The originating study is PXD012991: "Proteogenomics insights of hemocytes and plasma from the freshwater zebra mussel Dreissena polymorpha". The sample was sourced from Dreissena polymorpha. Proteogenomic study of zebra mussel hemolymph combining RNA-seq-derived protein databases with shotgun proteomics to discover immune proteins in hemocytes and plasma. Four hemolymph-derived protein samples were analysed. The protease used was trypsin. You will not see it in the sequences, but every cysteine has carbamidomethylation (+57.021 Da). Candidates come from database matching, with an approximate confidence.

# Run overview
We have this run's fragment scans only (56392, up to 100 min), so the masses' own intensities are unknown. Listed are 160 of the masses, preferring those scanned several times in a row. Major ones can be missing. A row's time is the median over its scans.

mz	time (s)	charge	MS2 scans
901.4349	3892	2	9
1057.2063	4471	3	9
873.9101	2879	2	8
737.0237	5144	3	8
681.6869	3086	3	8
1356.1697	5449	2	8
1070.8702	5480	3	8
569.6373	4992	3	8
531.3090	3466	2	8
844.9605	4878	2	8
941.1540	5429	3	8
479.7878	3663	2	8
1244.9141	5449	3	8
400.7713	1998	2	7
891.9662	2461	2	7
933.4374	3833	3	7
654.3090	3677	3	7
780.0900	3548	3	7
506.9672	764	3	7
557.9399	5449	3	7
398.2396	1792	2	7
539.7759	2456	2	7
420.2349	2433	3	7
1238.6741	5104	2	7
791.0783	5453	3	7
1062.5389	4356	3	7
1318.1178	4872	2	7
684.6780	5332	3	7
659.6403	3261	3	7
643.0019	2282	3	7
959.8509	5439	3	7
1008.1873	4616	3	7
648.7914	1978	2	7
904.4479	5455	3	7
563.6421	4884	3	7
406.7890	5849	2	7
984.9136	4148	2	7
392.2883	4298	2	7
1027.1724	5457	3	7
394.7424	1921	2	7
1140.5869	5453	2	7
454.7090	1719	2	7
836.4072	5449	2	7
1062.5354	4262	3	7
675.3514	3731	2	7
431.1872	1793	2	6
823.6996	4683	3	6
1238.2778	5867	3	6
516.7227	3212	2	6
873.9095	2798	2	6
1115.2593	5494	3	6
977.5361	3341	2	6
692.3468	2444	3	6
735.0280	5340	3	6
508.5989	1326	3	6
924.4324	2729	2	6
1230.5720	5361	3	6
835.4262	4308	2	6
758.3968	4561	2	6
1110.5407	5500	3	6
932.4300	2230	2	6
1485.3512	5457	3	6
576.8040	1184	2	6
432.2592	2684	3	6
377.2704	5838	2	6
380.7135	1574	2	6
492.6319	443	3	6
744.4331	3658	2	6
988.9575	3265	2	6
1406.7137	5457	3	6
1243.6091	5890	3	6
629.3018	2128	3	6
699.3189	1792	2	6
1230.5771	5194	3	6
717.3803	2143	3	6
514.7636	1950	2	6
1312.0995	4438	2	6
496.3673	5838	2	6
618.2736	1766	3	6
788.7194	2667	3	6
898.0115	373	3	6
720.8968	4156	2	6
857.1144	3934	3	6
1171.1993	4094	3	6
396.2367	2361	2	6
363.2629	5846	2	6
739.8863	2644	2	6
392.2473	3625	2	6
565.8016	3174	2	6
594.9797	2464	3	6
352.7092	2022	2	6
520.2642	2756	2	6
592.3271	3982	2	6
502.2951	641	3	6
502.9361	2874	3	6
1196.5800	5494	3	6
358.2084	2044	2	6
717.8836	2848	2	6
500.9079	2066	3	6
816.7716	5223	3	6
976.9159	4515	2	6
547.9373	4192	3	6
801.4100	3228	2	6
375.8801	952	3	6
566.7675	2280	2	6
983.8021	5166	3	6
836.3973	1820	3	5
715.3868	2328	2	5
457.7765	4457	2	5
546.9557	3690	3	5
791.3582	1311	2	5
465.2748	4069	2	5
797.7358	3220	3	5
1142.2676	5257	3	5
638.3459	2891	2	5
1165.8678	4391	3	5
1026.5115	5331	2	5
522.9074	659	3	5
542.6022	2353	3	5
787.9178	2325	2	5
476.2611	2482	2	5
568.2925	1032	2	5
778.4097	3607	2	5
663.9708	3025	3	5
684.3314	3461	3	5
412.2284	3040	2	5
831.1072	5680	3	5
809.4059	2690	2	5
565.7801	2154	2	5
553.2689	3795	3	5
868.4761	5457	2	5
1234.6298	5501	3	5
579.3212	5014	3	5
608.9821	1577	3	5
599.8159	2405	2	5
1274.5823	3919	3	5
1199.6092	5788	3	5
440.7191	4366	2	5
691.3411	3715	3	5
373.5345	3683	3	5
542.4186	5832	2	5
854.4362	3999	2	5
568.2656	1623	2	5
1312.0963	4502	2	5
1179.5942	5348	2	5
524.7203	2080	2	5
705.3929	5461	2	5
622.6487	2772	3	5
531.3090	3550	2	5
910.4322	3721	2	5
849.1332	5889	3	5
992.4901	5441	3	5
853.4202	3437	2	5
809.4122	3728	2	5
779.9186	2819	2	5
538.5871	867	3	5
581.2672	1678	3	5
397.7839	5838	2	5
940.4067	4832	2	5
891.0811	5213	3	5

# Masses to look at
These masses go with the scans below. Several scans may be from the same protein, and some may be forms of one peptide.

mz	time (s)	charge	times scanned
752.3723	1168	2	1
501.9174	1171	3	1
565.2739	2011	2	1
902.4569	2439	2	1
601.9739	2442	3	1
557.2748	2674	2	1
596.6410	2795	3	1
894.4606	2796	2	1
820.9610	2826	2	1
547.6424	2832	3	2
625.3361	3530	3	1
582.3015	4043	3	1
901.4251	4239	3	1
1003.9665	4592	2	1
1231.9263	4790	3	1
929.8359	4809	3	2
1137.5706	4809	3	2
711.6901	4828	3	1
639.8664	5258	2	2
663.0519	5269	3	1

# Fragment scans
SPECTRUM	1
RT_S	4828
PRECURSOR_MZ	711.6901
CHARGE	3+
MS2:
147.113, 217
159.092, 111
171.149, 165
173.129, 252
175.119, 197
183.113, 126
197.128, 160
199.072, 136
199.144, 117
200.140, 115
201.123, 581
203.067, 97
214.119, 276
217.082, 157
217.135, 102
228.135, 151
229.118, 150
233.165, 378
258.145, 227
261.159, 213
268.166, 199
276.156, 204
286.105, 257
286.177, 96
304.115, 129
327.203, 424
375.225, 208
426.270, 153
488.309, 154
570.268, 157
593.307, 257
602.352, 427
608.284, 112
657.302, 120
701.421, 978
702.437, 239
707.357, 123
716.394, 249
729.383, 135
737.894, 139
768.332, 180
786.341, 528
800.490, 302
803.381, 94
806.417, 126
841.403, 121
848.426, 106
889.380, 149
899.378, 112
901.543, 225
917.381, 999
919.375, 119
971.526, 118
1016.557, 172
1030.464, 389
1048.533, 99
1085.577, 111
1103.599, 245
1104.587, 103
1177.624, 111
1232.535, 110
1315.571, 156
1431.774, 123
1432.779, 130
Marked peaks: 147.113 = y1, 276.156 = y2, 375.225 = y3, 488.309 = y4, 602.352 = y5, 701.421 = y6, 800.490 = y7, 901.543 = y8, 1016.557 = y9, 1103.599 = y10, 229.118 = b2, 570.268 = b5, 657.302 = b6, 786.341 = b7, 917.381 = b8, 1030.464 = b9, 1232.535 = b11, 1085.577 = y10-H2O, 768.332 = b7-H2O, 899.378 = b8-H2O, 1315.571 = b12-H2O, 201.123 = a2, 258.145 = a3, 171.149 = internal VV-CO, 199.072 = internal SE-H2O, 199.144 = internal VV, 200.140 = internal NL-CO, 203.067 = internal SD, 214.119 = internal VN, 217.082 = internal SE, 228.135 = internal NL, 286.105 = internal SDT-H2O, 304.115 = internal SDT, 327.203 = internal VNL, 426.270 = internal VVNL
Sequence: DLGFHSEMISDTVVNLVEK
ID confidence: 0.99
Alternatives: -
Protein: Acetyl-CoA hydrolase (DPMN_118906, A0A9D4JRH9)

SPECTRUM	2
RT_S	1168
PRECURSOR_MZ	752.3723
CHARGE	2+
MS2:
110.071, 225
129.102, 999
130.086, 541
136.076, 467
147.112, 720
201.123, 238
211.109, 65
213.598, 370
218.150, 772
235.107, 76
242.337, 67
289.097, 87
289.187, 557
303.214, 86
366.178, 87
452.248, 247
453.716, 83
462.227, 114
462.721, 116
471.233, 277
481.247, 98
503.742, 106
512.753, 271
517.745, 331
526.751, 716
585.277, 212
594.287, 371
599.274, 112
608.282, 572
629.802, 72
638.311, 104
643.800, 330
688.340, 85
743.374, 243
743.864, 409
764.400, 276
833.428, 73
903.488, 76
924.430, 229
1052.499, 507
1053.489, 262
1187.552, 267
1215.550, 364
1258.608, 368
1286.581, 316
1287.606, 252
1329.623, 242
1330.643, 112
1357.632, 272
Marked peaks: 147.112 = y1, 218.150 = y2, 289.187 = y3, 452.248 = y4, 638.311 = y10 2+, 366.178 = b3, 764.400 = b6, 924.430 = b7, 462.721 = b7 2+, 1052.499 = b8, 526.751 = b8 2+, 1215.550 = b9, 608.282 = b9 2+, 1286.581 = b10, 643.800 = b10 2+, 1357.632 = b11, 129.102 = y1-H2O, 130.086 = y1-NH3, 1258.608 = y10-NH3, 629.802 = y10-NH3 2+, 211.109 = b2-H2O, 453.716 = b7-H2O 2+, 517.745 = b8-H2O 2+, 599.274 = b9-H2O 2+, 201.123 = a2, 743.374 = precursor-H2O 2+, 743.864 = precursor-NH3 2+, 235.107 = internal YA, 289.097 = internal CQ, 110.071 = imm H, 136.076 = imm Y
Sequence: EVHRLECQYAAK
ID confidence: 0.99
Alternatives: -
Protein: Nucleosome assembly protein 1-like 1 (DPMN_000797, A0A9D4RQ98)

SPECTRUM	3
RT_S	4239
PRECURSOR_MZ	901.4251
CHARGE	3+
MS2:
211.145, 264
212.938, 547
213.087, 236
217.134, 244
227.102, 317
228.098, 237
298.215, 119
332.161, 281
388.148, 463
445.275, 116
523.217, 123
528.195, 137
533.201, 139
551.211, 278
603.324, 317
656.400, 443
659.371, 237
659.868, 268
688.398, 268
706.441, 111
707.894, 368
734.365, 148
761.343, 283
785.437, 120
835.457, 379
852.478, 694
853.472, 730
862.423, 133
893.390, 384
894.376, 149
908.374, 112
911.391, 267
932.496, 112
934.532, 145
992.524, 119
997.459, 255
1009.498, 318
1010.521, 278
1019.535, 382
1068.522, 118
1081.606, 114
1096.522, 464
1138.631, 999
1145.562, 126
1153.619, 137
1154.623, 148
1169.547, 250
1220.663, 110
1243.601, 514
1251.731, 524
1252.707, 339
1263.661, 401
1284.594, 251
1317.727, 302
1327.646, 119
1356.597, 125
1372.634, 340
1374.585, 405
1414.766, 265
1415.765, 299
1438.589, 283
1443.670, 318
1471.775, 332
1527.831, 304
Marked peaks: 656.400 = y6, 785.437 = y7, 932.496 = y8, 1019.535 = y9, 1263.661 = y11, 911.391 = b7, 1438.589 = b12, 893.390 = b7-H2O, 894.376 = b7-NH3, 1374.585 = b12-CH4SO
Sequence: EYVM[Oxidation]RSEPEEGDPFSFEGPEIIK isolated at M+1
ID confidence: 0.90
Alternatives: -
Protein: Nucleosome assembly protein 1-like 1 (DPMN_000797, A0A9D4RQ98)

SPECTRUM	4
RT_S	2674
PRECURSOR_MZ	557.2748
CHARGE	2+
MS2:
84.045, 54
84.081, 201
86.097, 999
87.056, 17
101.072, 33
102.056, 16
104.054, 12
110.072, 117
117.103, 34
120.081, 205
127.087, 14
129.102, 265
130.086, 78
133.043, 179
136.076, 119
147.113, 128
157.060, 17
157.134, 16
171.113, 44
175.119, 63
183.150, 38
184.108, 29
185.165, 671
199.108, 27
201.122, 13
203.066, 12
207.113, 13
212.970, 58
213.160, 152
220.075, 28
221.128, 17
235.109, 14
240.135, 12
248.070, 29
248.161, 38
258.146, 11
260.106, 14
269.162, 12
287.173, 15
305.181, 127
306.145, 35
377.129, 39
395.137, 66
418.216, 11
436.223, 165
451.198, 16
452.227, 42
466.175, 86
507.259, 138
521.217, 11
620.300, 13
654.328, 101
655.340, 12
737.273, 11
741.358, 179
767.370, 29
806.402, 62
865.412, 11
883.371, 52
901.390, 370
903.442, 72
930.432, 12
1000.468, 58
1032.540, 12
Marked peaks: 147.113 = y1, 248.161 = y2, 305.181 = y3, 436.223 = y4, 507.259 = y5, 654.328 = y6, 741.358 = y7, 901.390 = y8, 451.198 = y8 2+, 1000.468 = y9, 213.160 = b2, 129.102 = y1-H2O, 130.086 = y1-NH3, 287.173 = y3-H2O, 418.216 = y4-H2O, 185.165 = a2, 207.113 = internal SF-CO, 220.075 = internal CS-CO, 235.109 = internal SF, 248.070 = internal CS, 260.106 = internal VC, 306.145 = internal SFA, 377.129 = internal CSF-H2O, 395.137 = internal CSF, 466.175 = internal CSFA, 84.081 = imm K-NH3, 86.097 = imm L/I, 104.054 = imm M, 120.081 = imm F, 133.043 = imm C(cam)
Sequence: IVCSFAMGTK
ID confidence: 0.99
Alternatives: -
Protein: Acetyl-CoA hydrolase (DPMN_118906, A0A9D4JRH9)

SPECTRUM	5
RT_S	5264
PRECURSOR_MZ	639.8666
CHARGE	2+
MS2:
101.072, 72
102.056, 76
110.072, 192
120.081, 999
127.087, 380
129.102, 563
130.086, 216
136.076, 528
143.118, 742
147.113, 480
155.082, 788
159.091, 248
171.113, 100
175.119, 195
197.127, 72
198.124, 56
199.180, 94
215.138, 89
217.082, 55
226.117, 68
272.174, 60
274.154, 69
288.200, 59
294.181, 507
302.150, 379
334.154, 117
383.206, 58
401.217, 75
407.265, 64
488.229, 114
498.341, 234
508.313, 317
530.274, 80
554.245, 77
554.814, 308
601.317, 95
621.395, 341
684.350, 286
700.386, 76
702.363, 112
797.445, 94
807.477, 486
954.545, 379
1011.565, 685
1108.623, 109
Marked peaks: 147.113 = y1, 294.181 = y2, 407.265 = y3, 508.313 = y4, 621.395 = y5, 807.477 = y6, 954.545 = y7, 1011.565 = y8, 1108.623 = y9, 554.814 = y9 2+, 171.113 = b2, 129.102 = y1-H2O, 130.086 = y1-NH3, 143.118 = a2, 127.087 = internal PG-CO, 155.082 = internal PG, 197.127 = internal LT-H2O, 215.138 = internal LT, 302.150 = internal PGF, 334.154 = internal FW, 383.206 = internal WLT-H2O, 401.217 = internal WLT, 488.229 = internal PGFW, 601.317 = internal PGFWL, 702.363 = internal PGFWLT, 120.081 = imm F, 159.091 = imm W
Sequence: GIPGFWLTIFK
ID confidence: 0.99
Alternatives: -
Protein: Nucleosome assembly protein 1-like 1 (DPMN_000797, A0A9D4RQ98)

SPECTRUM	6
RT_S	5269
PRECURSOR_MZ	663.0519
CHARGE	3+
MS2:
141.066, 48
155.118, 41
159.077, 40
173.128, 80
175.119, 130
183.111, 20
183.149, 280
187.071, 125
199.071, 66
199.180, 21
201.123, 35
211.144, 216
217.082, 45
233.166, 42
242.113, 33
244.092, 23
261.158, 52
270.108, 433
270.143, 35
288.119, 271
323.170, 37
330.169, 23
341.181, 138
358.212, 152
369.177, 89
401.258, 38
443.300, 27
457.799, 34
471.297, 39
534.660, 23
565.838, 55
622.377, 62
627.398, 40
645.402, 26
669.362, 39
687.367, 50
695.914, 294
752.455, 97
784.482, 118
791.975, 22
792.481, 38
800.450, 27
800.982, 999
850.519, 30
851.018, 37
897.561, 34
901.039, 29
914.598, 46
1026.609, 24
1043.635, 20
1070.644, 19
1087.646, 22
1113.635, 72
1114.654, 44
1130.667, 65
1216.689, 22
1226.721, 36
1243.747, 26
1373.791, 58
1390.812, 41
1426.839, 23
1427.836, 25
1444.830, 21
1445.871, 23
Marked peaks: 175.119 = y1, 401.258 = y6 2+, 914.598 = y7, 457.799 = y7 2+, 1043.635 = y8, 1130.667 = y9, 565.838 = y9 2+, 1243.747 = y10, 622.377 = y10 2+, 1390.812 = y11, 695.914 = y11 2+, 752.455 = y12 2+, 800.982 = y13 2+, 850.519 = y14 2+, 901.039 = y15 2+, 187.071 = b2, 288.119 = b3, 784.482 = y6-NH3, 897.561 = y7-NH3, 1026.609 = y8-NH3, 1113.635 = y9-NH3, 1226.721 = y10-NH3, 1373.791 = y11-NH3, 791.975 = y13-H2O 2+, 270.108 = b3-H2O, 369.177 = b4-H2O, 159.077 = a2, 173.128 = internal TV-CO, 183.111 = internal TV-H2O, 183.149 = internal PI-CO, 199.071 = internal DT-H2O, 201.123 = internal TV, 211.144 = internal PI, 217.082 = internal DT, 233.166 = internal IF-CO, 261.158 = internal IF, 358.212 = internal PIF, 471.297 = internal PIFL, 627.398 = internal PLLFR, 687.367 = internal PIFLSE, 792.481 = y13-H2O 2+ 13C, 851.018 = y14 2+ 13C
Sequence: ADTVPIFLSEIPLLFRR
ID confidence: 0.99
Alternatives: -
Protein: Acetyl-CoA hydrolase (DPMN_118906, A0A9D4JRH9)

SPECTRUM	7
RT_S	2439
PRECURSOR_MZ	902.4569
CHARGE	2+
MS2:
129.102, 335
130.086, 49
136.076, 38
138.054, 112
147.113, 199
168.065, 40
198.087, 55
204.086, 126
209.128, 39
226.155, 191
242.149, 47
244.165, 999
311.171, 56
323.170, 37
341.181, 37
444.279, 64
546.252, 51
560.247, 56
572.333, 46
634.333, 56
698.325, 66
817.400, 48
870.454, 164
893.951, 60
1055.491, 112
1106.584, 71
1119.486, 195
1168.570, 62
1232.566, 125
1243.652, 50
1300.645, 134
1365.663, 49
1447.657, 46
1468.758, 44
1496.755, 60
Marked peaks: 147.113 = y1, 244.165 = y2, 444.279 = y4, 572.333 = y5, 1106.584 = y10, 1243.652 = y11, 1300.645 = y12, 817.400 = y15 2+, 698.325 = b7, 1119.486 = b11, 560.247 = b11 2+, 1232.566 = b12, 1447.657 = b14, 129.102 = y1-H2O, 130.086 = y1-NH3, 226.155 = y2-H2O, 341.181 = b4-CH4SO, 634.333 = b7-CH4SO, 1055.491 = b11-CH4SO, 1168.570 = b12-CH4SO, 870.454 = precursor-CH4SO 2+, 893.951 = precursor-NH3 2+, 242.149 = internal IQ, 136.076 = imm Y
Sequence: LGSM[Oxidation]VGHNSGYIQSLPK
ID confidence: 0.99
Alternatives: -
Protein: Nucleosome assembly protein 1-like 1 (DPMN_000797, A0A9D4RQ98)

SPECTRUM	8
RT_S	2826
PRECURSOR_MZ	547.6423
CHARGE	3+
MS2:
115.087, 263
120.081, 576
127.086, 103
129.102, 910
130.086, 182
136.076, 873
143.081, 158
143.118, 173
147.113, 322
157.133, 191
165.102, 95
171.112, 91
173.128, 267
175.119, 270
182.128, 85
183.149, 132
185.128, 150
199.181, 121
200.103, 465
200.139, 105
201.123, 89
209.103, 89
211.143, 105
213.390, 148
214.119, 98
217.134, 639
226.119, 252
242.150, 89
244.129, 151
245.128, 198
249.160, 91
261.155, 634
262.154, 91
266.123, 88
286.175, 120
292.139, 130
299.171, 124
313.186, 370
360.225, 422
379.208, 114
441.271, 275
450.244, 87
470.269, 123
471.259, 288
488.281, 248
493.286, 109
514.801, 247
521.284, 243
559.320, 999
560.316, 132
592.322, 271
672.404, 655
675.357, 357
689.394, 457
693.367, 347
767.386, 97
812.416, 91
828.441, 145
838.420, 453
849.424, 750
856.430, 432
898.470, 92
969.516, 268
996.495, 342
Marked peaks: 147.113 = y1, 261.155 = y2, 360.225 = y3, 488.281 = y4, 559.320 = y5, 672.404 = y6, 143.081 = b2, 521.284 = b5, 592.322 = b6, 693.367 = b7, 856.430 = b8, 969.516 = b9, 129.102 = y1-H2O, 130.086 = y1-NH3, 244.129 = y2-NH3, 470.269 = y4-H2O, 471.259 = y4-NH3, 675.357 = b7-H2O, 838.420 = b8-H2O, 115.087 = a2, 493.286 = a5, 828.441 = a8, 157.133 = internal AI-CO, 185.128 = internal AI, 200.103 = internal AQ, 209.103 = internal HA, 214.119 = internal VN, 242.150 = internal IQ, 266.123 = internal QH, 299.171 = internal AQV, 313.186 = internal AIQ, 379.208 = internal IQH, 450.244 = internal AIQH, 136.076 = imm Y
Sequence: AAIQHATYIIAQVNK
ID confidence: 0.99
Alternatives: -
Protein: Acetyl-CoA hydrolase (DPMN_118906, A0A9D4JRH9)

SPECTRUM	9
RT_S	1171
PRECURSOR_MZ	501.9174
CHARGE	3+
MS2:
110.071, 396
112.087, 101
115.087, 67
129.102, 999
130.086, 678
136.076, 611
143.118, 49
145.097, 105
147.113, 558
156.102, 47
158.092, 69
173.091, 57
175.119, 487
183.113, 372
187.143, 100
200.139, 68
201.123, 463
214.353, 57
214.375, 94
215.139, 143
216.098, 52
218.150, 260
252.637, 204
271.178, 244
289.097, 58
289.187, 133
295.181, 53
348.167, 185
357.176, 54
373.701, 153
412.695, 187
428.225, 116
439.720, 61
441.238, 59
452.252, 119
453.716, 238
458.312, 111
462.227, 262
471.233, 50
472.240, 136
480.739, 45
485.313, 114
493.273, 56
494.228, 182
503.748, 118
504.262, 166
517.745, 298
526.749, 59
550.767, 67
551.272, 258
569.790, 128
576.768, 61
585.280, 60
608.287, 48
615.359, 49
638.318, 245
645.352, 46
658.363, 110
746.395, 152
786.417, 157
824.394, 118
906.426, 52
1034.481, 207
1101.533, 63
Same neutral mass as scan 2, at another charge and at about the same time. The peaks in common include scan 2's b8 2+, b9 2+, y1, y2, y3, y4 and y10 2+.
Marked peaks: 147.113 = y1, 218.150 = y2, 289.187 = y3, 145.097 = y3 2+, 452.252 = y4, 569.790 = y9 2+, 638.318 = y10 2+, 526.749 = b8 2+, 608.287 = b9 2+, 129.102 = y1-H2O, 130.086 = y1-NH3, 200.139 = y2-H2O, 271.178 = y3-H2O, 348.167 = b3-H2O, 504.262 = b4-H2O, 252.637 = b4-H2O 2+, 746.395 = b6-H2O, 373.701 = b6-H2O 2+, 906.426 = b7-H2O, 453.716 = b7-H2O 2+, 1034.481 = b8-H2O, 517.745 = b8-H2O 2+, 201.123 = a2, 289.097 = internal CQ, 110.071 = imm H, 112.087 = imm R-NH3, 136.076 = imm Y
Sequence: EVHRLECQYAAK
ID confidence: 0.99
Alternatives: -
Protein: Nucleosome assembly protein 1-like 1 (DPMN_000797, A0A9D4RQ98)

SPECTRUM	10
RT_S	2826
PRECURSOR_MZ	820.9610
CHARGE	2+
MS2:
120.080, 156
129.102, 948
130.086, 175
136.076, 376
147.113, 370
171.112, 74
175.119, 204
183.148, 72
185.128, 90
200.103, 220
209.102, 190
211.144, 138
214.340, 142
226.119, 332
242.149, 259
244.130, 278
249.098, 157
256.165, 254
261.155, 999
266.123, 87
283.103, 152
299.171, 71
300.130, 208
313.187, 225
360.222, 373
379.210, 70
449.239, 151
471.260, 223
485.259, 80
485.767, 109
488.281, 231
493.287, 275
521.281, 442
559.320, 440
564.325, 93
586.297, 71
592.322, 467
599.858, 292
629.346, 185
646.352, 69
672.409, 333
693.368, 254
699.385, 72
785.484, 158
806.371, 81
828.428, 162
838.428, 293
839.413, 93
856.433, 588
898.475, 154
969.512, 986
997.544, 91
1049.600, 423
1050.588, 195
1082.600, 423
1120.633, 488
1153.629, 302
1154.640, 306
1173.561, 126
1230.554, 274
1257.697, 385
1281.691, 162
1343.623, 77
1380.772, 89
Same neutral mass as scan 8, at another charge and at about the same time. Recurring here: scan 8's b8, b9, y1, y2, y3, y4, y5 and y6.
Marked peaks: 147.113 = y1, 261.155 = y2, 360.222 = y3, 488.281 = y4, 559.320 = y5, 672.409 = y6, 785.484 = y7, 1049.600 = y9, 1120.633 = y10, 1257.697 = y11, 629.346 = y11 2+, 256.165 = b3, 521.281 = b5, 592.322 = b6, 693.368 = b7, 856.433 = b8, 969.512 = b9, 485.259 = b9 2+, 1082.600 = b10, 1153.629 = b11, 1281.691 = b12, 1380.772 = b13, 129.102 = y1-H2O, 130.086 = y1-NH3, 244.130 = y2-NH3, 471.260 = y4-NH3, 838.428 = b8-H2O, 839.413 = b8-NH3, 493.287 = a5, 564.325 = a6, 185.128 = internal AI, 200.103 = internal AQ, 209.102 = internal HA, 242.149 = internal IQ, 266.123 = internal QH, 299.171 = internal AQV, 313.187 = internal AIQ, 379.210 = internal IQH, 449.239 = internal ATYI, 136.076 = imm Y, 1154.640 = b11 13C
Sequence: AAIQHATYIIAQVNK
ID confidence: 0.99
Alternatives: -
Protein: Acetyl-CoA hydrolase (DPMN_118906, A0A9D4JRH9)

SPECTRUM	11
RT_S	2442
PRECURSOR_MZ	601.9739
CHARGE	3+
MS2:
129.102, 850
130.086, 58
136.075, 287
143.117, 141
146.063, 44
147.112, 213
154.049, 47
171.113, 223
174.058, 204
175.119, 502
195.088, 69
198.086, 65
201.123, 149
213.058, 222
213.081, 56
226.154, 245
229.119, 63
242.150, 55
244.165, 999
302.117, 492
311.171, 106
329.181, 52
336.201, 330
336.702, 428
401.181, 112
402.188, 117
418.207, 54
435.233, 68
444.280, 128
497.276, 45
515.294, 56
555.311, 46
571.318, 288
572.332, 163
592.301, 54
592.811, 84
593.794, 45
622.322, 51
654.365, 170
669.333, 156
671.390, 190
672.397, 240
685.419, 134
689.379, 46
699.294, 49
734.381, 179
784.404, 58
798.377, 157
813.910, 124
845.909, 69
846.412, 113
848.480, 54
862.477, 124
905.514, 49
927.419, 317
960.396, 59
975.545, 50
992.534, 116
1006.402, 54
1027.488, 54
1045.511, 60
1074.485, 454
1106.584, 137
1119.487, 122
Same neutral mass as scan 7, in a different charge state and at about the same time. The peaks in common include scan 7's b11, y1, y2, y4, y5 and y10.
Marked peaks: 147.112 = y1, 244.165 = y2, 444.280 = y4, 572.332 = y5, 685.419 = y6, 848.480 = y7, 905.514 = y8, 992.534 = y9, 1106.584 = y10, 622.322 = y11 2+, 845.909 = y16 2+, 171.113 = b2, 1119.487 = b11, 129.102 = y1-H2O, 130.086 = y1-NH3, 226.154 = y2-H2O, 555.311 = y5-NH3, 813.910 = y16-CH4SO 2+, 143.117 = a2, 311.171 = internal IQS-H2O, 329.181 = internal IQS, 136.075 = imm Y, 846.412 = y16 2+ 13C
Sequence: LGSM[Oxidation]VGHNSGYIQSLPK
ID confidence: 0.99
Alternatives: -
Protein: Nucleosome assembly protein 1-like 1 (DPMN_000797, A0A9D4RQ98)

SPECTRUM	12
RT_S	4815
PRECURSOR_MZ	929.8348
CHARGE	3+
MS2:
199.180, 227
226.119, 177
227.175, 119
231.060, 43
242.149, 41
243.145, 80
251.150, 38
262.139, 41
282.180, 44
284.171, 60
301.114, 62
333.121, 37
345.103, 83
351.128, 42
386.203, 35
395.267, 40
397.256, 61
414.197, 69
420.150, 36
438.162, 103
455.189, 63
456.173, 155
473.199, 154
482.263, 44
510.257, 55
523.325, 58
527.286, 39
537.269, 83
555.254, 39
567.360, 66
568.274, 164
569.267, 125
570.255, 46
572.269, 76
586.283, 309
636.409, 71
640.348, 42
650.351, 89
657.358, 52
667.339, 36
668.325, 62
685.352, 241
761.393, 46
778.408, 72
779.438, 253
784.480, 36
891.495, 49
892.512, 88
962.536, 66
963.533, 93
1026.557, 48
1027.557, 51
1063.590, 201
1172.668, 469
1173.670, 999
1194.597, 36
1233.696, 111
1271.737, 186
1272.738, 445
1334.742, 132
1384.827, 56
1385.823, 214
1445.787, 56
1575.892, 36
Marked peaks: 284.171 = y2, 397.256 = y3, 567.360 = y5, 779.438 = y7, 1063.590 = y10, 1233.696 = y12, 1334.742 = y13, 1575.892 = y15, 227.175 = b2, 527.286 = b5, 1445.787 = y14-NH3, 510.257 = b5-NH3, 1194.597 = b12-H2O, 199.180 = a2, 301.114 = internal ADN, 414.197 = internal IADN
Sequence: LIADNLVEDGATLQTGIGNLPDAVLHK
ID confidence: 0.90
Alternatives: -
Protein: Acetyl-CoA hydrolase (DPMN_118906, A0A9D4JRH9)

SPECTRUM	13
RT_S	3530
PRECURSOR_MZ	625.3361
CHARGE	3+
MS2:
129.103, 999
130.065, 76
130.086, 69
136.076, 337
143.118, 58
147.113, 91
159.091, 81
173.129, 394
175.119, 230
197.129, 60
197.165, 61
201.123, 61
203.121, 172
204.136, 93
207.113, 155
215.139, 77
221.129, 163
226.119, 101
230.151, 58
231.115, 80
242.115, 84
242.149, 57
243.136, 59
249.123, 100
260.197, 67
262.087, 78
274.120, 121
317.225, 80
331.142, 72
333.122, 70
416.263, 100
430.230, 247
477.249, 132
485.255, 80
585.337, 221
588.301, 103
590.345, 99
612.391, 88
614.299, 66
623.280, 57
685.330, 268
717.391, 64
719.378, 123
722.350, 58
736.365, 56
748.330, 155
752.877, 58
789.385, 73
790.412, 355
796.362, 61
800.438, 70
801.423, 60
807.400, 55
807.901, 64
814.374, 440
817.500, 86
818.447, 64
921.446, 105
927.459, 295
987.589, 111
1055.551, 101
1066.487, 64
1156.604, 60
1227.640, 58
Marked peaks: 175.119 = y1, 485.255 = y3, 614.299 = y4, 685.330 = y5, 814.374 = y6, 927.459 = y7, 1055.551 = y8, 1156.604 = y9, 1227.640 = y10, 717.391 = b6, 818.447 = b7, 796.362 = y6-H2O, 807.400 = y13-H2O 2+, 807.901 = y13-NH3 2+, 800.438 = b7-H2O, 801.423 = b7-NH3, 430.230 = internal EATK, 136.076 = imm Y
Sequence: KLQFEATKIEAEFYR isolated at M+1
ID confidence: 0.99
Alternatives: -
Protein: Nucleosome assembly protein 1-like 1 (DPMN_000797, A0A9D4RQ98)

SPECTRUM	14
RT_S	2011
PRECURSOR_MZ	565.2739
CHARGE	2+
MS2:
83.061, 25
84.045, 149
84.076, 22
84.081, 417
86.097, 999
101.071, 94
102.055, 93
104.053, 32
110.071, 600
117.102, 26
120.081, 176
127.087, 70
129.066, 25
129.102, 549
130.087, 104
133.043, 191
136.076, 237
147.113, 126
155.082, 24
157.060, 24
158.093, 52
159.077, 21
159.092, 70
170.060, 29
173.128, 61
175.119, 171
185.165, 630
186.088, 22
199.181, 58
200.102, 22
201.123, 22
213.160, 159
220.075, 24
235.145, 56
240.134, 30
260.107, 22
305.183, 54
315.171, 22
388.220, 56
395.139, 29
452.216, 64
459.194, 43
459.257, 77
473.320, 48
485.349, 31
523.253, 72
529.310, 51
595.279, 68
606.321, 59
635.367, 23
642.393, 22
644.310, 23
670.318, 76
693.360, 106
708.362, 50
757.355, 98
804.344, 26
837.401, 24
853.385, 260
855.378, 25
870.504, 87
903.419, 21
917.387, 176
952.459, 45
Against scan 4, this peptide measures about 16.00 Da heavier. Shared peaks include scan 4's b2, y1 and y3. Shifted by that mass: scan 4's y4 to 452.216, y5 to 523.253, y6 to 670.318, y7 to 757.355, y8 to 917.387.
Marked peaks: 147.113 = y1, 305.183 = y3, 452.216 = y4, 523.253 = y5, 670.318 = y6, 757.355 = y7, 917.387 = y8, 459.194 = y8 2+, 213.160 = b2, 129.102 = y1-H2O, 130.087 = y1-NH3, 388.220 = y4-CH4SO, 459.257 = y5-CH4SO, 606.321 = y6-CH4SO, 693.360 = y7-CH4SO, 853.385 = y8-CH4SO, 952.459 = y9-CH4SO, 185.165 = a2, 395.139 = internal CSF, 84.081 = imm K-NH3, 86.097 = imm L/I, 104.053 = imm M, 120.081 = imm F, 133.043 = imm C(cam)
Sequence: IVCSFAM[Oxidation]GTK
ID confidence: 0.99
Alternatives: -
Protein: Acetyl-CoA hydrolase (DPMN_118906, A0A9D4JRH9)

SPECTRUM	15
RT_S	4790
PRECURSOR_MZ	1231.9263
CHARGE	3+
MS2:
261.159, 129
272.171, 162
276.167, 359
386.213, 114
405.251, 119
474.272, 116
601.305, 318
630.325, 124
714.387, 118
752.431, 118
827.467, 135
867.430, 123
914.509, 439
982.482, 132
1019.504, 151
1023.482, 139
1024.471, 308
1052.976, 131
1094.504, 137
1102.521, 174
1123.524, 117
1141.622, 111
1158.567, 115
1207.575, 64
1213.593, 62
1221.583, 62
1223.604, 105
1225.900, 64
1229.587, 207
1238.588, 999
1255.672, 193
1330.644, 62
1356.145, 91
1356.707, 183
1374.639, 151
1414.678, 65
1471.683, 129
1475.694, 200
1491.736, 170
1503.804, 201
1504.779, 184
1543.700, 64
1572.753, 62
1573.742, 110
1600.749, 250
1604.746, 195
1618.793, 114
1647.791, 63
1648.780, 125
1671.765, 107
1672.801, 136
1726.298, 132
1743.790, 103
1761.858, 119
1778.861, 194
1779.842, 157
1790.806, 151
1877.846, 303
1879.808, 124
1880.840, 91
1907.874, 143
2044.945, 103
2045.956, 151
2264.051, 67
Marked peaks: 272.171 = y2, 386.213 = y3, 601.305 = y5, 714.387 = y6, 827.467 = y7, 914.509 = y8, 1141.622 = y10, 1255.672 = y11, 1356.707 = y12, 1503.804 = y13, 1618.793 = y14, 1778.861 = y15, 1907.874 = y16, 2044.945 = y17, 1600.749 = y27 2+, 405.251 = b3, 752.431 = b6, 982.482 = b8, 1330.644 = b11, 1647.791 = b14, 1761.858 = y15-NH3, 1123.524 = y19-NH3 2+, 474.272 = b4-H2O, 2045.956 = y17 13C
Sequence: KLYSFLDDNSFVAFHECDFTNNISLISQNPR isolated at M+2
ID confidence: 0.98
Alternatives: -
Protein: Acetyl-CoA hydrolase (DPMN_118906, A0A9D4JRH9)

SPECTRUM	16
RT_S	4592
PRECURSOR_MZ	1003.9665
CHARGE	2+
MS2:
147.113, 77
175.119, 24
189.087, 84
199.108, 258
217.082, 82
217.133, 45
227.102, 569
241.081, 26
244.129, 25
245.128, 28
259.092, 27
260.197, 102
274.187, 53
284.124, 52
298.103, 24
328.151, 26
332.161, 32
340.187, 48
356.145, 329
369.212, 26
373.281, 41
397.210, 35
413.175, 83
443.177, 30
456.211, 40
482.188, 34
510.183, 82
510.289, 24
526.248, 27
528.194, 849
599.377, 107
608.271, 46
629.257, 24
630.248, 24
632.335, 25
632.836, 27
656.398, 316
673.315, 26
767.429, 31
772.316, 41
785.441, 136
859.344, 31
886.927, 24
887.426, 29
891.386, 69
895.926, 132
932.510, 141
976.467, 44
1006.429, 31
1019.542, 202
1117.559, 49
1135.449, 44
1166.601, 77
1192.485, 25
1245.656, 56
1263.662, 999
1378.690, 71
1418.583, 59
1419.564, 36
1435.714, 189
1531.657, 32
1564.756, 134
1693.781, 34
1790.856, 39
Marked peaks: 147.113 = y1, 260.197 = y2, 373.281 = y3, 599.377 = y5, 656.398 = y6, 785.441 = y7, 932.510 = y8, 1019.542 = y9, 1166.601 = y10, 1263.662 = y11, 632.335 = y11 2+, 1378.690 = y12, 1435.714 = y13, 1564.756 = y14, 1790.856 = y16, 895.926 = y16 2+, 217.082 = b2, 443.177 = b4, 767.429 = y7-H2O, 1245.656 = y11-H2O, 886.927 = y16-H2O 2+, 189.087 = a2, 199.108 = internal EP-CO, 217.133 = internal PF-CO, 227.102 = internal EP, 241.081 = internal EE-H2O, 245.128 = internal PF, 259.092 = internal EE, 284.124 = internal EGP, 332.161 = internal PFS, 340.187 = internal PEI, 356.145 = internal EPE, 397.210 = internal GPEI, 528.194 = internal PEEGD, 608.271 = internal PFSFE, 632.836 = y11 2+ 13C, 887.426 = y16-H2O 2+ 13C
Sequence: SEPEEGDPFSFEGPEIIK
ID confidence: 0.99
Alternatives: -
Protein: Nucleosome assembly protein 1-like 1 (DPMN_000797, A0A9D4RQ98)

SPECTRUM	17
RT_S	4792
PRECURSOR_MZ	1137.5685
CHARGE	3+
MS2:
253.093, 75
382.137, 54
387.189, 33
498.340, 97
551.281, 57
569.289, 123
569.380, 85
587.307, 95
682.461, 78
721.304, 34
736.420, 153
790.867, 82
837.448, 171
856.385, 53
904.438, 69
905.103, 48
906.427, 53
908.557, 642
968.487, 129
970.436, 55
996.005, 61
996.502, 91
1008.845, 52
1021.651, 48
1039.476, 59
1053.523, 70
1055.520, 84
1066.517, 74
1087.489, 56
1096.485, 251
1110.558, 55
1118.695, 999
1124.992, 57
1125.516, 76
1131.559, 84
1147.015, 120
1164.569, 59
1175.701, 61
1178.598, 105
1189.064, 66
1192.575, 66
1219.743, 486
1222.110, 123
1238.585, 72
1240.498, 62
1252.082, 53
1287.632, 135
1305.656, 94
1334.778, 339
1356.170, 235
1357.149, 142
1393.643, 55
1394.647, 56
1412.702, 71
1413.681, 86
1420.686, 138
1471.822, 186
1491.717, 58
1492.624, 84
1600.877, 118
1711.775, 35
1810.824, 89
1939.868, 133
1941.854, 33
Marked peaks: 498.340 = y4, 569.380 = y5, 682.461 = y6, 908.557 = y8, 1021.651 = y9, 1118.695 = y10, 1219.743 = y11, 1334.778 = y12, 1471.822 = y13, 736.420 = y13 2+, 1600.877 = y14, 996.005 = y17 2+, 1053.523 = y18 2+, 1178.598 = y20 2+, 1222.110 = y21 2+, 1287.632 = y22 2+, 1356.170 = y23 2+, 1412.702 = y24 2+, 387.189 = b4, 587.307 = b6, 837.448 = b8, 968.487 = b9, 1055.520 = b10, 1192.575 = b11, 1305.656 = b12, 1420.686 = b13, 790.867 = b14 2+, 1711.775 = b15, 856.385 = b15 2+, 1810.824 = b16, 1939.868 = b17, 970.436 = b17 2+, 1096.485 = b19 2+, 1147.015 = b20 2+, 1252.082 = b22 2+, 569.289 = b6-H2O, 1087.489 = b19-H2O 2+, 1131.559 = precursor-H2O 3+, 253.093 = internal HD, 382.137 = internal EHD, 996.502 = y17 2+ 13C
Sequence: TLGDSLIHMSHIDCMVEHDTPLPEIAPIIR
ID confidence: 0.99
Alternatives: -
Protein: Acetyl-CoA hydrolase (DPMN_118906, A0A9D4JRH9)

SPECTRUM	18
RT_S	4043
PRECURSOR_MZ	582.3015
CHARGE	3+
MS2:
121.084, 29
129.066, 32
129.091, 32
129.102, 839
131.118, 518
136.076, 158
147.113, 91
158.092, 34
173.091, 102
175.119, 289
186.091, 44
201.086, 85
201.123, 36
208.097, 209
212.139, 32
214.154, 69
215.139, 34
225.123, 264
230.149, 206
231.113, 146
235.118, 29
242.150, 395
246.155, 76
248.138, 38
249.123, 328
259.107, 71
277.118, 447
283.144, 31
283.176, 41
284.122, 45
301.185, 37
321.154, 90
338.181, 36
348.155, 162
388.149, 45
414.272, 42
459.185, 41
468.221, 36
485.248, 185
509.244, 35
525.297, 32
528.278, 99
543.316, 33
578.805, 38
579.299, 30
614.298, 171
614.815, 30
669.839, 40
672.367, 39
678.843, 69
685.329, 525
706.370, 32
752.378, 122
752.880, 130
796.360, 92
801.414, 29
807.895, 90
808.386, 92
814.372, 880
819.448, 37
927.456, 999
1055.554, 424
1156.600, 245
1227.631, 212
Marked peaks: 175.119 = y1, 338.181 = y2, 485.248 = y3, 614.298 = y4, 685.329 = y5, 814.372 = y6, 927.456 = y7, 1055.554 = y8, 528.278 = y8 2+, 1156.600 = y9, 578.805 = y9 2+, 1227.631 = y10, 678.843 = y11 2+, 752.378 = y12 2+, 242.150 = b2, 158.092 = y1-NH3, 321.154 = y2-NH3, 468.221 = y3-NH3, 796.360 = y6-H2O, 669.839 = y11-H2O 2+, 807.895 = y13-NH3 2+, 225.123 = b2-NH3, 801.414 = b7-NH3, 214.154 = a2, 173.091 = internal AT, 201.086 = internal EA, 212.139 = internal TK-H2O, 230.149 = internal TK, 249.123 = internal FE-CO, 259.107 = internal FE-H2O, 277.118 = internal FE, 283.176 = internal ATK-H2O, 301.185 = internal ATK, 348.155 = internal FEA, 414.272 = internal ATKI, 136.076 = imm Y, 752.880 = y12 2+ 13C
Sequence: LQFEATKIEAEFYR
ID confidence: 0.99
Alternatives: -
Protein: Nucleosome assembly protein 1-like 1 (DPMN_000797, A0A9D4RQ98)

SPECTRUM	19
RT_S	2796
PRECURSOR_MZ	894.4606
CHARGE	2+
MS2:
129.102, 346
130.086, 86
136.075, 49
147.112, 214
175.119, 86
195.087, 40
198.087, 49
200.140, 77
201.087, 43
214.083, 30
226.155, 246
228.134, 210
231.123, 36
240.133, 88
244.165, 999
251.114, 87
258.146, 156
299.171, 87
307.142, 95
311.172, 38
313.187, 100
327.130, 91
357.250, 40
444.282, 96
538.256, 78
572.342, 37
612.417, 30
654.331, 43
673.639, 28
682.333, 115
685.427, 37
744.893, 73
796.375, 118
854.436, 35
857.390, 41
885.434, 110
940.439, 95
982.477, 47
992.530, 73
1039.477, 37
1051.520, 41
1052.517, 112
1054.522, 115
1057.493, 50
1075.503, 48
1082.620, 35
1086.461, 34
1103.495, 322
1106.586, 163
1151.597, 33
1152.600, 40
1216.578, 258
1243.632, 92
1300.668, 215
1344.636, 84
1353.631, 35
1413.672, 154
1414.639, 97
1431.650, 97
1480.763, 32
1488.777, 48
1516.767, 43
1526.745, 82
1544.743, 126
Compared with scan 7, this peptide measures about 15.99 Da lighter. Shared peaks include scan 7's y1, y2, y4, y5, y10, y11 and y12. Moved by the same mass: scan 7's b7 to 682.333, b11 to 1103.495, b12 to 1216.578, b14 to 1431.650.
Marked peaks: 147.112 = y1, 244.165 = y2, 357.250 = y3, 444.282 = y4, 572.342 = y5, 685.427 = y6, 992.530 = y9, 1106.586 = y10, 1243.632 = y11, 1300.668 = y12, 258.146 = b3, 682.333 = b7, 796.375 = b8, 940.439 = b10, 1103.495 = b11, 1216.578 = b12, 1344.636 = b13, 1431.650 = b14, 1544.743 = b15, 129.102 = y1-H2O, 130.086 = y1-NH3, 226.155 = y2-H2O, 240.133 = b3-H2O, 1086.461 = b11-NH3, 1413.672 = b14-H2O, 1414.639 = b14-NH3, 1526.745 = b15-H2O, 1075.503 = a11, 1516.767 = a15, 195.087 = internal GH, 136.075 = imm Y
Sequence: LGSMVGHNSGYIQSLPK
ID confidence: 0.99
Alternatives: -
Protein: Nucleosome assembly protein 1-like 1 (DPMN_000797, A0A9D4RQ98)

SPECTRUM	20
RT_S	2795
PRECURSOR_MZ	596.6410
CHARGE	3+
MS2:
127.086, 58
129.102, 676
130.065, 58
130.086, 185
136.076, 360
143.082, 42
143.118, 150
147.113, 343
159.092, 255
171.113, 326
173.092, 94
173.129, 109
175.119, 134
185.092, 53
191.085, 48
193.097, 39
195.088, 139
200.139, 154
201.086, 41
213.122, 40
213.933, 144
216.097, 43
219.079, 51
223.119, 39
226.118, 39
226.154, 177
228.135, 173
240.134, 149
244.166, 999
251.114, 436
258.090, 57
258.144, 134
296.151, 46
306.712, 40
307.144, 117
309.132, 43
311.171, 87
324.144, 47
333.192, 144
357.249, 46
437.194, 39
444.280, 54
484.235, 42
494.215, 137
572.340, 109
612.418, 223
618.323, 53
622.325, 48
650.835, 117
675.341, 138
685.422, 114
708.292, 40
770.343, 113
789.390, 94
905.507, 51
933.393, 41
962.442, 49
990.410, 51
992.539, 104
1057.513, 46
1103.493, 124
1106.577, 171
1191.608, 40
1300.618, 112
The same neutral mass as scan 19, in a different charge state and at about the same time. The peaks in common include scan 19's y1, y2, y3, y4, y5, y6, y9 and y10.
Marked peaks: 147.113 = y1, 244.166 = y2, 357.249 = y3, 444.280 = y4, 572.340 = y5, 685.422 = y6, 905.507 = y8, 992.539 = y9, 1106.577 = y10, 622.325 = y11 2+, 650.835 = y12 2+, 171.113 = b2, 258.144 = b3, 1103.493 = b11, 129.102 = y1-H2O, 130.086 = y1-NH3, 226.154 = y2-H2O, 240.134 = b3-H2O, 143.118 = a2, 191.085 = internal SM-CO, 195.088 = internal GH, 216.097 = internal QS, 219.079 = internal SM, 309.132 = internal GHN, 136.076 = imm Y
Sequence: LGSMVGHNSGYIQSLPK
ID confidence: 0.99
Alternatives: -
Protein: Nucleosome assembly protein 1-like 1 (DPMN_000797, A0A9D4RQ98)

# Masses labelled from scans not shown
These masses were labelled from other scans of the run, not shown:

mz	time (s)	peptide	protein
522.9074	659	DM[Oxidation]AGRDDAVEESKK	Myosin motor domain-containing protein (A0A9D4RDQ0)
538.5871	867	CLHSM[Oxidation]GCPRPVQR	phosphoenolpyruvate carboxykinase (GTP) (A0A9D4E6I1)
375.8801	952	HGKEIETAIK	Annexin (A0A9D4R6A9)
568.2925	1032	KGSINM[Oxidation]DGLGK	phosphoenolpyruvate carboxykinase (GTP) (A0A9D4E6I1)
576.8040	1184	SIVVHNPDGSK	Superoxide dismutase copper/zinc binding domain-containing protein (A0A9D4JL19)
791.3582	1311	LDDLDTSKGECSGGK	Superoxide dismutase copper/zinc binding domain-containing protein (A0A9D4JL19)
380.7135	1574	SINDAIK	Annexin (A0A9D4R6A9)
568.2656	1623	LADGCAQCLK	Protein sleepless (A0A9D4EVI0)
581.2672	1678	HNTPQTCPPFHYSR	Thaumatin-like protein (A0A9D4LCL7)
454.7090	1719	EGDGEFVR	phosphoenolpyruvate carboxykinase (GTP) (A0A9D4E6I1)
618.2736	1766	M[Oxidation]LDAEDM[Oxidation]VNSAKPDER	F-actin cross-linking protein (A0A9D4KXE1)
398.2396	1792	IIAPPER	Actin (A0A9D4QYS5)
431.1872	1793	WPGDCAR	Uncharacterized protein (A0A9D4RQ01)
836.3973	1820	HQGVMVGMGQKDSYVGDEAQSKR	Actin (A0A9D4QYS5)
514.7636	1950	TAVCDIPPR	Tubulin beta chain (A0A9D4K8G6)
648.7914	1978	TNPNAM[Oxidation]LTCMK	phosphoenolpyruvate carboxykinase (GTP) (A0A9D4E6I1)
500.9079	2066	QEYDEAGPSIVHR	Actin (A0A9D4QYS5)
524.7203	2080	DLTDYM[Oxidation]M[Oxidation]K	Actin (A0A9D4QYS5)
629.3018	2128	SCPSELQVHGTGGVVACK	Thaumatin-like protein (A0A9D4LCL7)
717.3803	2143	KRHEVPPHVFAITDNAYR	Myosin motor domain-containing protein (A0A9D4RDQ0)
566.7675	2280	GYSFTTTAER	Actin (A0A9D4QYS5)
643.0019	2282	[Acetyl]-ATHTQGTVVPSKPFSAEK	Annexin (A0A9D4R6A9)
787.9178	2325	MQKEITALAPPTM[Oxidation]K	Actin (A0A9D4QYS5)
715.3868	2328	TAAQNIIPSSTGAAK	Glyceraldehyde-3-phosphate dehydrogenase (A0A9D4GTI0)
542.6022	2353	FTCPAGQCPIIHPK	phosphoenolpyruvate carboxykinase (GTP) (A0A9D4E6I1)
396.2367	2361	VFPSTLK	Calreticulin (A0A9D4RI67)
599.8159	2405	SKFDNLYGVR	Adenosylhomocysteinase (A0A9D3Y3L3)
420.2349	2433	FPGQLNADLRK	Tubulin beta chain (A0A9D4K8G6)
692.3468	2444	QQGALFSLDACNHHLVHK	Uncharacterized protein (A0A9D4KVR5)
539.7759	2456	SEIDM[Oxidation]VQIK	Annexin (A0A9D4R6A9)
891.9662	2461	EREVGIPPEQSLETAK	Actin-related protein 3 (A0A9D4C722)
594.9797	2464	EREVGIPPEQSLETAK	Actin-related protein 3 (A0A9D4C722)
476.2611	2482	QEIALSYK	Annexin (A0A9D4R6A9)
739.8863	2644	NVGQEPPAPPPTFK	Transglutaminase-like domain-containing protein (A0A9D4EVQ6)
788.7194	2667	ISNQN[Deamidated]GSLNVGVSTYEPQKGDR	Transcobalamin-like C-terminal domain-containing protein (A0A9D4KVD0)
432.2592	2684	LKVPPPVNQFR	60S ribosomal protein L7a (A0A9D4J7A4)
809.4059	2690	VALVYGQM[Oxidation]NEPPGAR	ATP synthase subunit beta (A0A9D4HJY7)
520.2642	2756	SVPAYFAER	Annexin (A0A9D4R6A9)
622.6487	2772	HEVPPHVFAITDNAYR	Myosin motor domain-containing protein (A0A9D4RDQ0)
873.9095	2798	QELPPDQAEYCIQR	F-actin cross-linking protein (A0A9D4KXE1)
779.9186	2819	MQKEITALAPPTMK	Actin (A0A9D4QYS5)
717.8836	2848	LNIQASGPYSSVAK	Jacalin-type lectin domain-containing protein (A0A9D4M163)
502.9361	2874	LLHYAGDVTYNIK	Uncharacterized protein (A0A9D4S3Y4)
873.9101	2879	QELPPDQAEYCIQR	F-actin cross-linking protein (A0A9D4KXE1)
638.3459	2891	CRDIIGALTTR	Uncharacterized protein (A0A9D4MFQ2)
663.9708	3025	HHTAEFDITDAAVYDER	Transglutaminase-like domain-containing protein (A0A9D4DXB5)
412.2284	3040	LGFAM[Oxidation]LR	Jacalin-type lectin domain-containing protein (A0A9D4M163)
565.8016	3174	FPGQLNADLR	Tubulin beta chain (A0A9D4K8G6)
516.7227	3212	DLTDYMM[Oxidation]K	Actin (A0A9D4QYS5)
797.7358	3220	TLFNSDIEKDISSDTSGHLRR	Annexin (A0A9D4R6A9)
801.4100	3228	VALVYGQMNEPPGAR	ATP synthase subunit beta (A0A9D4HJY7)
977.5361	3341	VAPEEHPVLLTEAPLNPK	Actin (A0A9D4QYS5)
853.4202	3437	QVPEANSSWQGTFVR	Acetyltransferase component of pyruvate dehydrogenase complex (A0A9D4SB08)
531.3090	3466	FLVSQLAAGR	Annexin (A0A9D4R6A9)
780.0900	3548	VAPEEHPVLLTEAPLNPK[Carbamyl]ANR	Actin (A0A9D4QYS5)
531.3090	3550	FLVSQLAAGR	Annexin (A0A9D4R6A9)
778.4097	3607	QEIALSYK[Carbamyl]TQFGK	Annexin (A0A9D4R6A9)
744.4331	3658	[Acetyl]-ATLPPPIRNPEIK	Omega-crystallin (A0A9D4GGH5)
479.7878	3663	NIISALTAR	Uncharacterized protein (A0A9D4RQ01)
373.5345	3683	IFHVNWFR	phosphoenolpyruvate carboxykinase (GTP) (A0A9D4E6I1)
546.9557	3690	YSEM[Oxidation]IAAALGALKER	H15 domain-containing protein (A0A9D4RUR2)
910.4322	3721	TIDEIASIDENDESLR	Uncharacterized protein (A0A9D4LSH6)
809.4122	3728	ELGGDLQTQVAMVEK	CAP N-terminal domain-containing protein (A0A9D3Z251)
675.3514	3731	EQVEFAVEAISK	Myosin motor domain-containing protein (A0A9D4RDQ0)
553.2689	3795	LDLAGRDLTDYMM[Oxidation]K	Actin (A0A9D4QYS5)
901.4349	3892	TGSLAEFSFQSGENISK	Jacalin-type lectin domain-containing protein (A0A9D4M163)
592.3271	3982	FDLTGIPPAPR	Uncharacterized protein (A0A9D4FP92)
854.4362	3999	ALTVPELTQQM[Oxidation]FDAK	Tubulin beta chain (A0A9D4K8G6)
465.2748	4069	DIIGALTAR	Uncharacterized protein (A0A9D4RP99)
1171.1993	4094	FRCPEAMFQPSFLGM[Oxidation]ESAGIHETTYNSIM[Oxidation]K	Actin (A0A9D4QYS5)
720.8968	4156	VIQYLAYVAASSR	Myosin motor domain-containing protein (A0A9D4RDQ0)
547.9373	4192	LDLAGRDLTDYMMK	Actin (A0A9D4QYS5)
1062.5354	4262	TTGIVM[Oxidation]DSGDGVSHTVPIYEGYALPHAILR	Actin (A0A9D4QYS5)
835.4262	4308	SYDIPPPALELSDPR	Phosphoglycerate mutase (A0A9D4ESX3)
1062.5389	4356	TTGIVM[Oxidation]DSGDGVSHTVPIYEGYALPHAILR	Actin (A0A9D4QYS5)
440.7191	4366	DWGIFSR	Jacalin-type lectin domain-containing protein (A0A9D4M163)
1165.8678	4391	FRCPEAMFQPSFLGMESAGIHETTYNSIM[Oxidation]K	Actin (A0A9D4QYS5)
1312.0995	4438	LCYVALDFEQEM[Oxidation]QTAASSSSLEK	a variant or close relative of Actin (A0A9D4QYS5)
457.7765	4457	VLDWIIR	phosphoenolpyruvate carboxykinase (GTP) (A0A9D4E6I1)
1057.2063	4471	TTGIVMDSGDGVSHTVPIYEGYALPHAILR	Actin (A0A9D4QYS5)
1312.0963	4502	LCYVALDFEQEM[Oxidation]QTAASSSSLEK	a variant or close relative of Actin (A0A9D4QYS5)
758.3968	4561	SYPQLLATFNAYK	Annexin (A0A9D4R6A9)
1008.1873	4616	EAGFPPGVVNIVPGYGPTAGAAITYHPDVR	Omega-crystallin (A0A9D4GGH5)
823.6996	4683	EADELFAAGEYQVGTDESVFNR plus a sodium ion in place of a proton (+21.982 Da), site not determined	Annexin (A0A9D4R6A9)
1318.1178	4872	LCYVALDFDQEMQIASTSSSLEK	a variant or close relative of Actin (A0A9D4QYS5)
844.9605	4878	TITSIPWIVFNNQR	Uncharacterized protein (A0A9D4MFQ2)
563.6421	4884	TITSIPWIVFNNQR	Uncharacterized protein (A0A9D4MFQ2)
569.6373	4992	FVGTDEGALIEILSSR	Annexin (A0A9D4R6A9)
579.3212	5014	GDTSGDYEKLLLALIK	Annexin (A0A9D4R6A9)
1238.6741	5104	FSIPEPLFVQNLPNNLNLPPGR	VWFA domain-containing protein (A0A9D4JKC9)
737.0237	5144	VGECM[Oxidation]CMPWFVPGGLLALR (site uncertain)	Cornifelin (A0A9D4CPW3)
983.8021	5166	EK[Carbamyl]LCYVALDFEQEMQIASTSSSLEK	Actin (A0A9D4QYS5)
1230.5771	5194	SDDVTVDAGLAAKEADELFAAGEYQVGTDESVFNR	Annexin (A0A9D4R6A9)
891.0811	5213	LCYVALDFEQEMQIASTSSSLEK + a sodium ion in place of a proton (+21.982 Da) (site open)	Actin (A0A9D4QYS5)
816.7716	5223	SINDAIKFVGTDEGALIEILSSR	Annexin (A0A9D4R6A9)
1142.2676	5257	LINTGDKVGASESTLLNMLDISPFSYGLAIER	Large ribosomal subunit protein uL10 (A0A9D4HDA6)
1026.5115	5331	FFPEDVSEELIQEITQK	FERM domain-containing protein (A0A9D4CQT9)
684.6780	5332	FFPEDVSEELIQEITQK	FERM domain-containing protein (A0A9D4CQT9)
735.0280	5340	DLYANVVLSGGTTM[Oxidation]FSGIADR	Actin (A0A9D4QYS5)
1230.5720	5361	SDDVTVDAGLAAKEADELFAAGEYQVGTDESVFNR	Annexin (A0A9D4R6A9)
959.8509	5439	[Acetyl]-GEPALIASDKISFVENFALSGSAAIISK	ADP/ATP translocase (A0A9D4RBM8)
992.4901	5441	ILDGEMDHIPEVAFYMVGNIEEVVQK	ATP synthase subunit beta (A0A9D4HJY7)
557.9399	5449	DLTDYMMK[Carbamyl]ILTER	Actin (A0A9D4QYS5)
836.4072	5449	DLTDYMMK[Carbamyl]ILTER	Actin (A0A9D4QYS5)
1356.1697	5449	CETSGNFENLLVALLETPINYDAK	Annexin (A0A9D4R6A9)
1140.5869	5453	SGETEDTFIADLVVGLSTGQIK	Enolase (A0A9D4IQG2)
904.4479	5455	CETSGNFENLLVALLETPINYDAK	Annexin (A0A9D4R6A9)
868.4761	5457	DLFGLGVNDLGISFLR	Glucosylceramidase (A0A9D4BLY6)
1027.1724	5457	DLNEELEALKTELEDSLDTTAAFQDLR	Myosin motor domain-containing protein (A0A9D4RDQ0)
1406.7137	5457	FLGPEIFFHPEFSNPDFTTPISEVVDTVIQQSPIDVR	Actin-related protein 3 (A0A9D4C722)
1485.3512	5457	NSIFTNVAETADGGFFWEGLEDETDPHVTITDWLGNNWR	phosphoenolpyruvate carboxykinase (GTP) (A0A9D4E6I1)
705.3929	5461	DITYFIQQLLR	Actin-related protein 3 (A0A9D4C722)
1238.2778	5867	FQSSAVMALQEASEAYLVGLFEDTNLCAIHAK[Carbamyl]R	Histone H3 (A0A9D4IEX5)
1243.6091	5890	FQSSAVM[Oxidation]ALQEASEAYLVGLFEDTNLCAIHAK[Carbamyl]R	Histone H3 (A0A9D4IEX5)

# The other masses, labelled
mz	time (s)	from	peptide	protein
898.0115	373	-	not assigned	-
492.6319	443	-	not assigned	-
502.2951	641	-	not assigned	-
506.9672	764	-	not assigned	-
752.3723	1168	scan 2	EVHRLECQYAAK	Nucleosome assembly protein 1-like 1 (A0A9D4RQ98)
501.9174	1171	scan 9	EVHRLECQYAAK	Nucleosome assembly protein 1-like 1 (A0A9D4RQ98)
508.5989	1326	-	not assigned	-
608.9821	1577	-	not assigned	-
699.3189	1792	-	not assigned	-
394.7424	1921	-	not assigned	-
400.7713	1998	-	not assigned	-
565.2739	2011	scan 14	IVCSFAM[Oxidation]GTK	Acetyl-CoA hydrolase (A0A9D4JRH9)
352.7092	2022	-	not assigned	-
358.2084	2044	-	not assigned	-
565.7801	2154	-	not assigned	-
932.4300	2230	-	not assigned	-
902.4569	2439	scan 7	LGSM[Oxidation]VGHNSGYIQSLPK	Nucleosome assembly protein 1-like 1 (A0A9D4RQ98)
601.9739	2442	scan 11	LGSM[Oxidation]VGHNSGYIQSLPK	Nucleosome assembly protein 1-like 1 (A0A9D4RQ98)
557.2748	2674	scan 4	IVCSFAMGTK	Acetyl-CoA hydrolase (A0A9D4JRH9)
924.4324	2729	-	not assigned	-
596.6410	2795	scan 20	LGSMVGHNSGYIQSLPK	Nucleosome assembly protein 1-like 1 (A0A9D4RQ98)
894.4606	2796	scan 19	LGSMVGHNSGYIQSLPK	Nucleosome assembly protein 1-like 1 (A0A9D4RQ98)
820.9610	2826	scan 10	AAIQHATYIIAQVNK	Acetyl-CoA hydrolase (A0A9D4JRH9)
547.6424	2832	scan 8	AAIQHATYIIAQVNK	Acetyl-CoA hydrolase (A0A9D4JRH9)
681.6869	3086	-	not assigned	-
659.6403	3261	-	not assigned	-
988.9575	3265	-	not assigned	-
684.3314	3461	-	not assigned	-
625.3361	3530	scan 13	KLQFEATKIEAEFYR isolated at M+1	Nucleosome assembly protein 1-like 1 (A0A9D4RQ98)
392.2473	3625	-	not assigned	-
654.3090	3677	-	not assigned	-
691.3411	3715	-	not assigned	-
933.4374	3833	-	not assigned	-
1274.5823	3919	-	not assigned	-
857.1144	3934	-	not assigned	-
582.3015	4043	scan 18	LQFEATKIEAEFYR	Nucleosome assembly protein 1-like 1 (A0A9D4RQ98)
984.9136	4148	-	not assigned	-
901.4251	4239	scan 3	EYVM[Oxidation]RSEPEEGDPFSFEGPEIIK isolated at M+1	Nucleosome assembly protein 1-like 1 (A0A9D4RQ98)
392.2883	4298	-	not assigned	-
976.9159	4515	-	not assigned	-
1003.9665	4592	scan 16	SEPEEGDPFSFEGPEIIK	Nucleosome assembly protein 1-like 1 (A0A9D4RQ98)
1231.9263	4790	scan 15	KLYSFLDDNSFVAFHECDFTNNISLISQNPR isolated at M+2	Acetyl-CoA hydrolase (A0A9D4JRH9)
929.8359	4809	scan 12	LIADNLVEDGATLQTGIGNLPDAVLHK	Acetyl-CoA hydrolase (A0A9D4JRH9)
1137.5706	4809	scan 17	TLGDSLIHMSHIDCMVEHDTPLPEIAPIIR	Acetyl-CoA hydrolase (A0A9D4JRH9)
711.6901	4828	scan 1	DLGFHSEMISDTVVNLVEK	Acetyl-CoA hydrolase (A0A9D4JRH9)
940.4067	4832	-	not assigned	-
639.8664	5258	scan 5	GIPGFWLTIFK	Nucleosome assembly protein 1-like 1 (A0A9D4RQ98)
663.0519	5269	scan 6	ADTVPIFLSEIPLLFRR	Acetyl-CoA hydrolase (A0A9D4JRH9)
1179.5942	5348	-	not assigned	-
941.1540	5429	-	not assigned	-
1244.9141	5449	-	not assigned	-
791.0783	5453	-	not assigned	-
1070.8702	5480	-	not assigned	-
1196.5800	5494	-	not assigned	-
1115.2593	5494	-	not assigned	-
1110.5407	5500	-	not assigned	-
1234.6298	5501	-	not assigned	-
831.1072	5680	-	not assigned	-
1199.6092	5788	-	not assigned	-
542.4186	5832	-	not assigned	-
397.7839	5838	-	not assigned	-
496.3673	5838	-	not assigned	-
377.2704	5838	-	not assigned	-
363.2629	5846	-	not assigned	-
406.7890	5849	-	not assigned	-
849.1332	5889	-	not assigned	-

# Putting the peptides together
- Scans 1, 4, 6, 8, 10, 12, 14, 15 and 17: 7 peptides of Acetyl-CoA hydrolase (DPMN_118906, A0A9D4JRH9). These scans cover residues 128-144, 176-190, 195-224, 234-260, 266-284 and 299-339 of its 470 residues.
- Scans 2, 3, 5, 7, 9, 11, 13, 16, 18, 19 and 20: 7 peptides of Nucleosome assembly protein 1-like 1 (DPMN_000797, A0A9D4RQ98). These scans cover residues 57-73, 84-110, 188-198 and 253-275 of its 409 residues.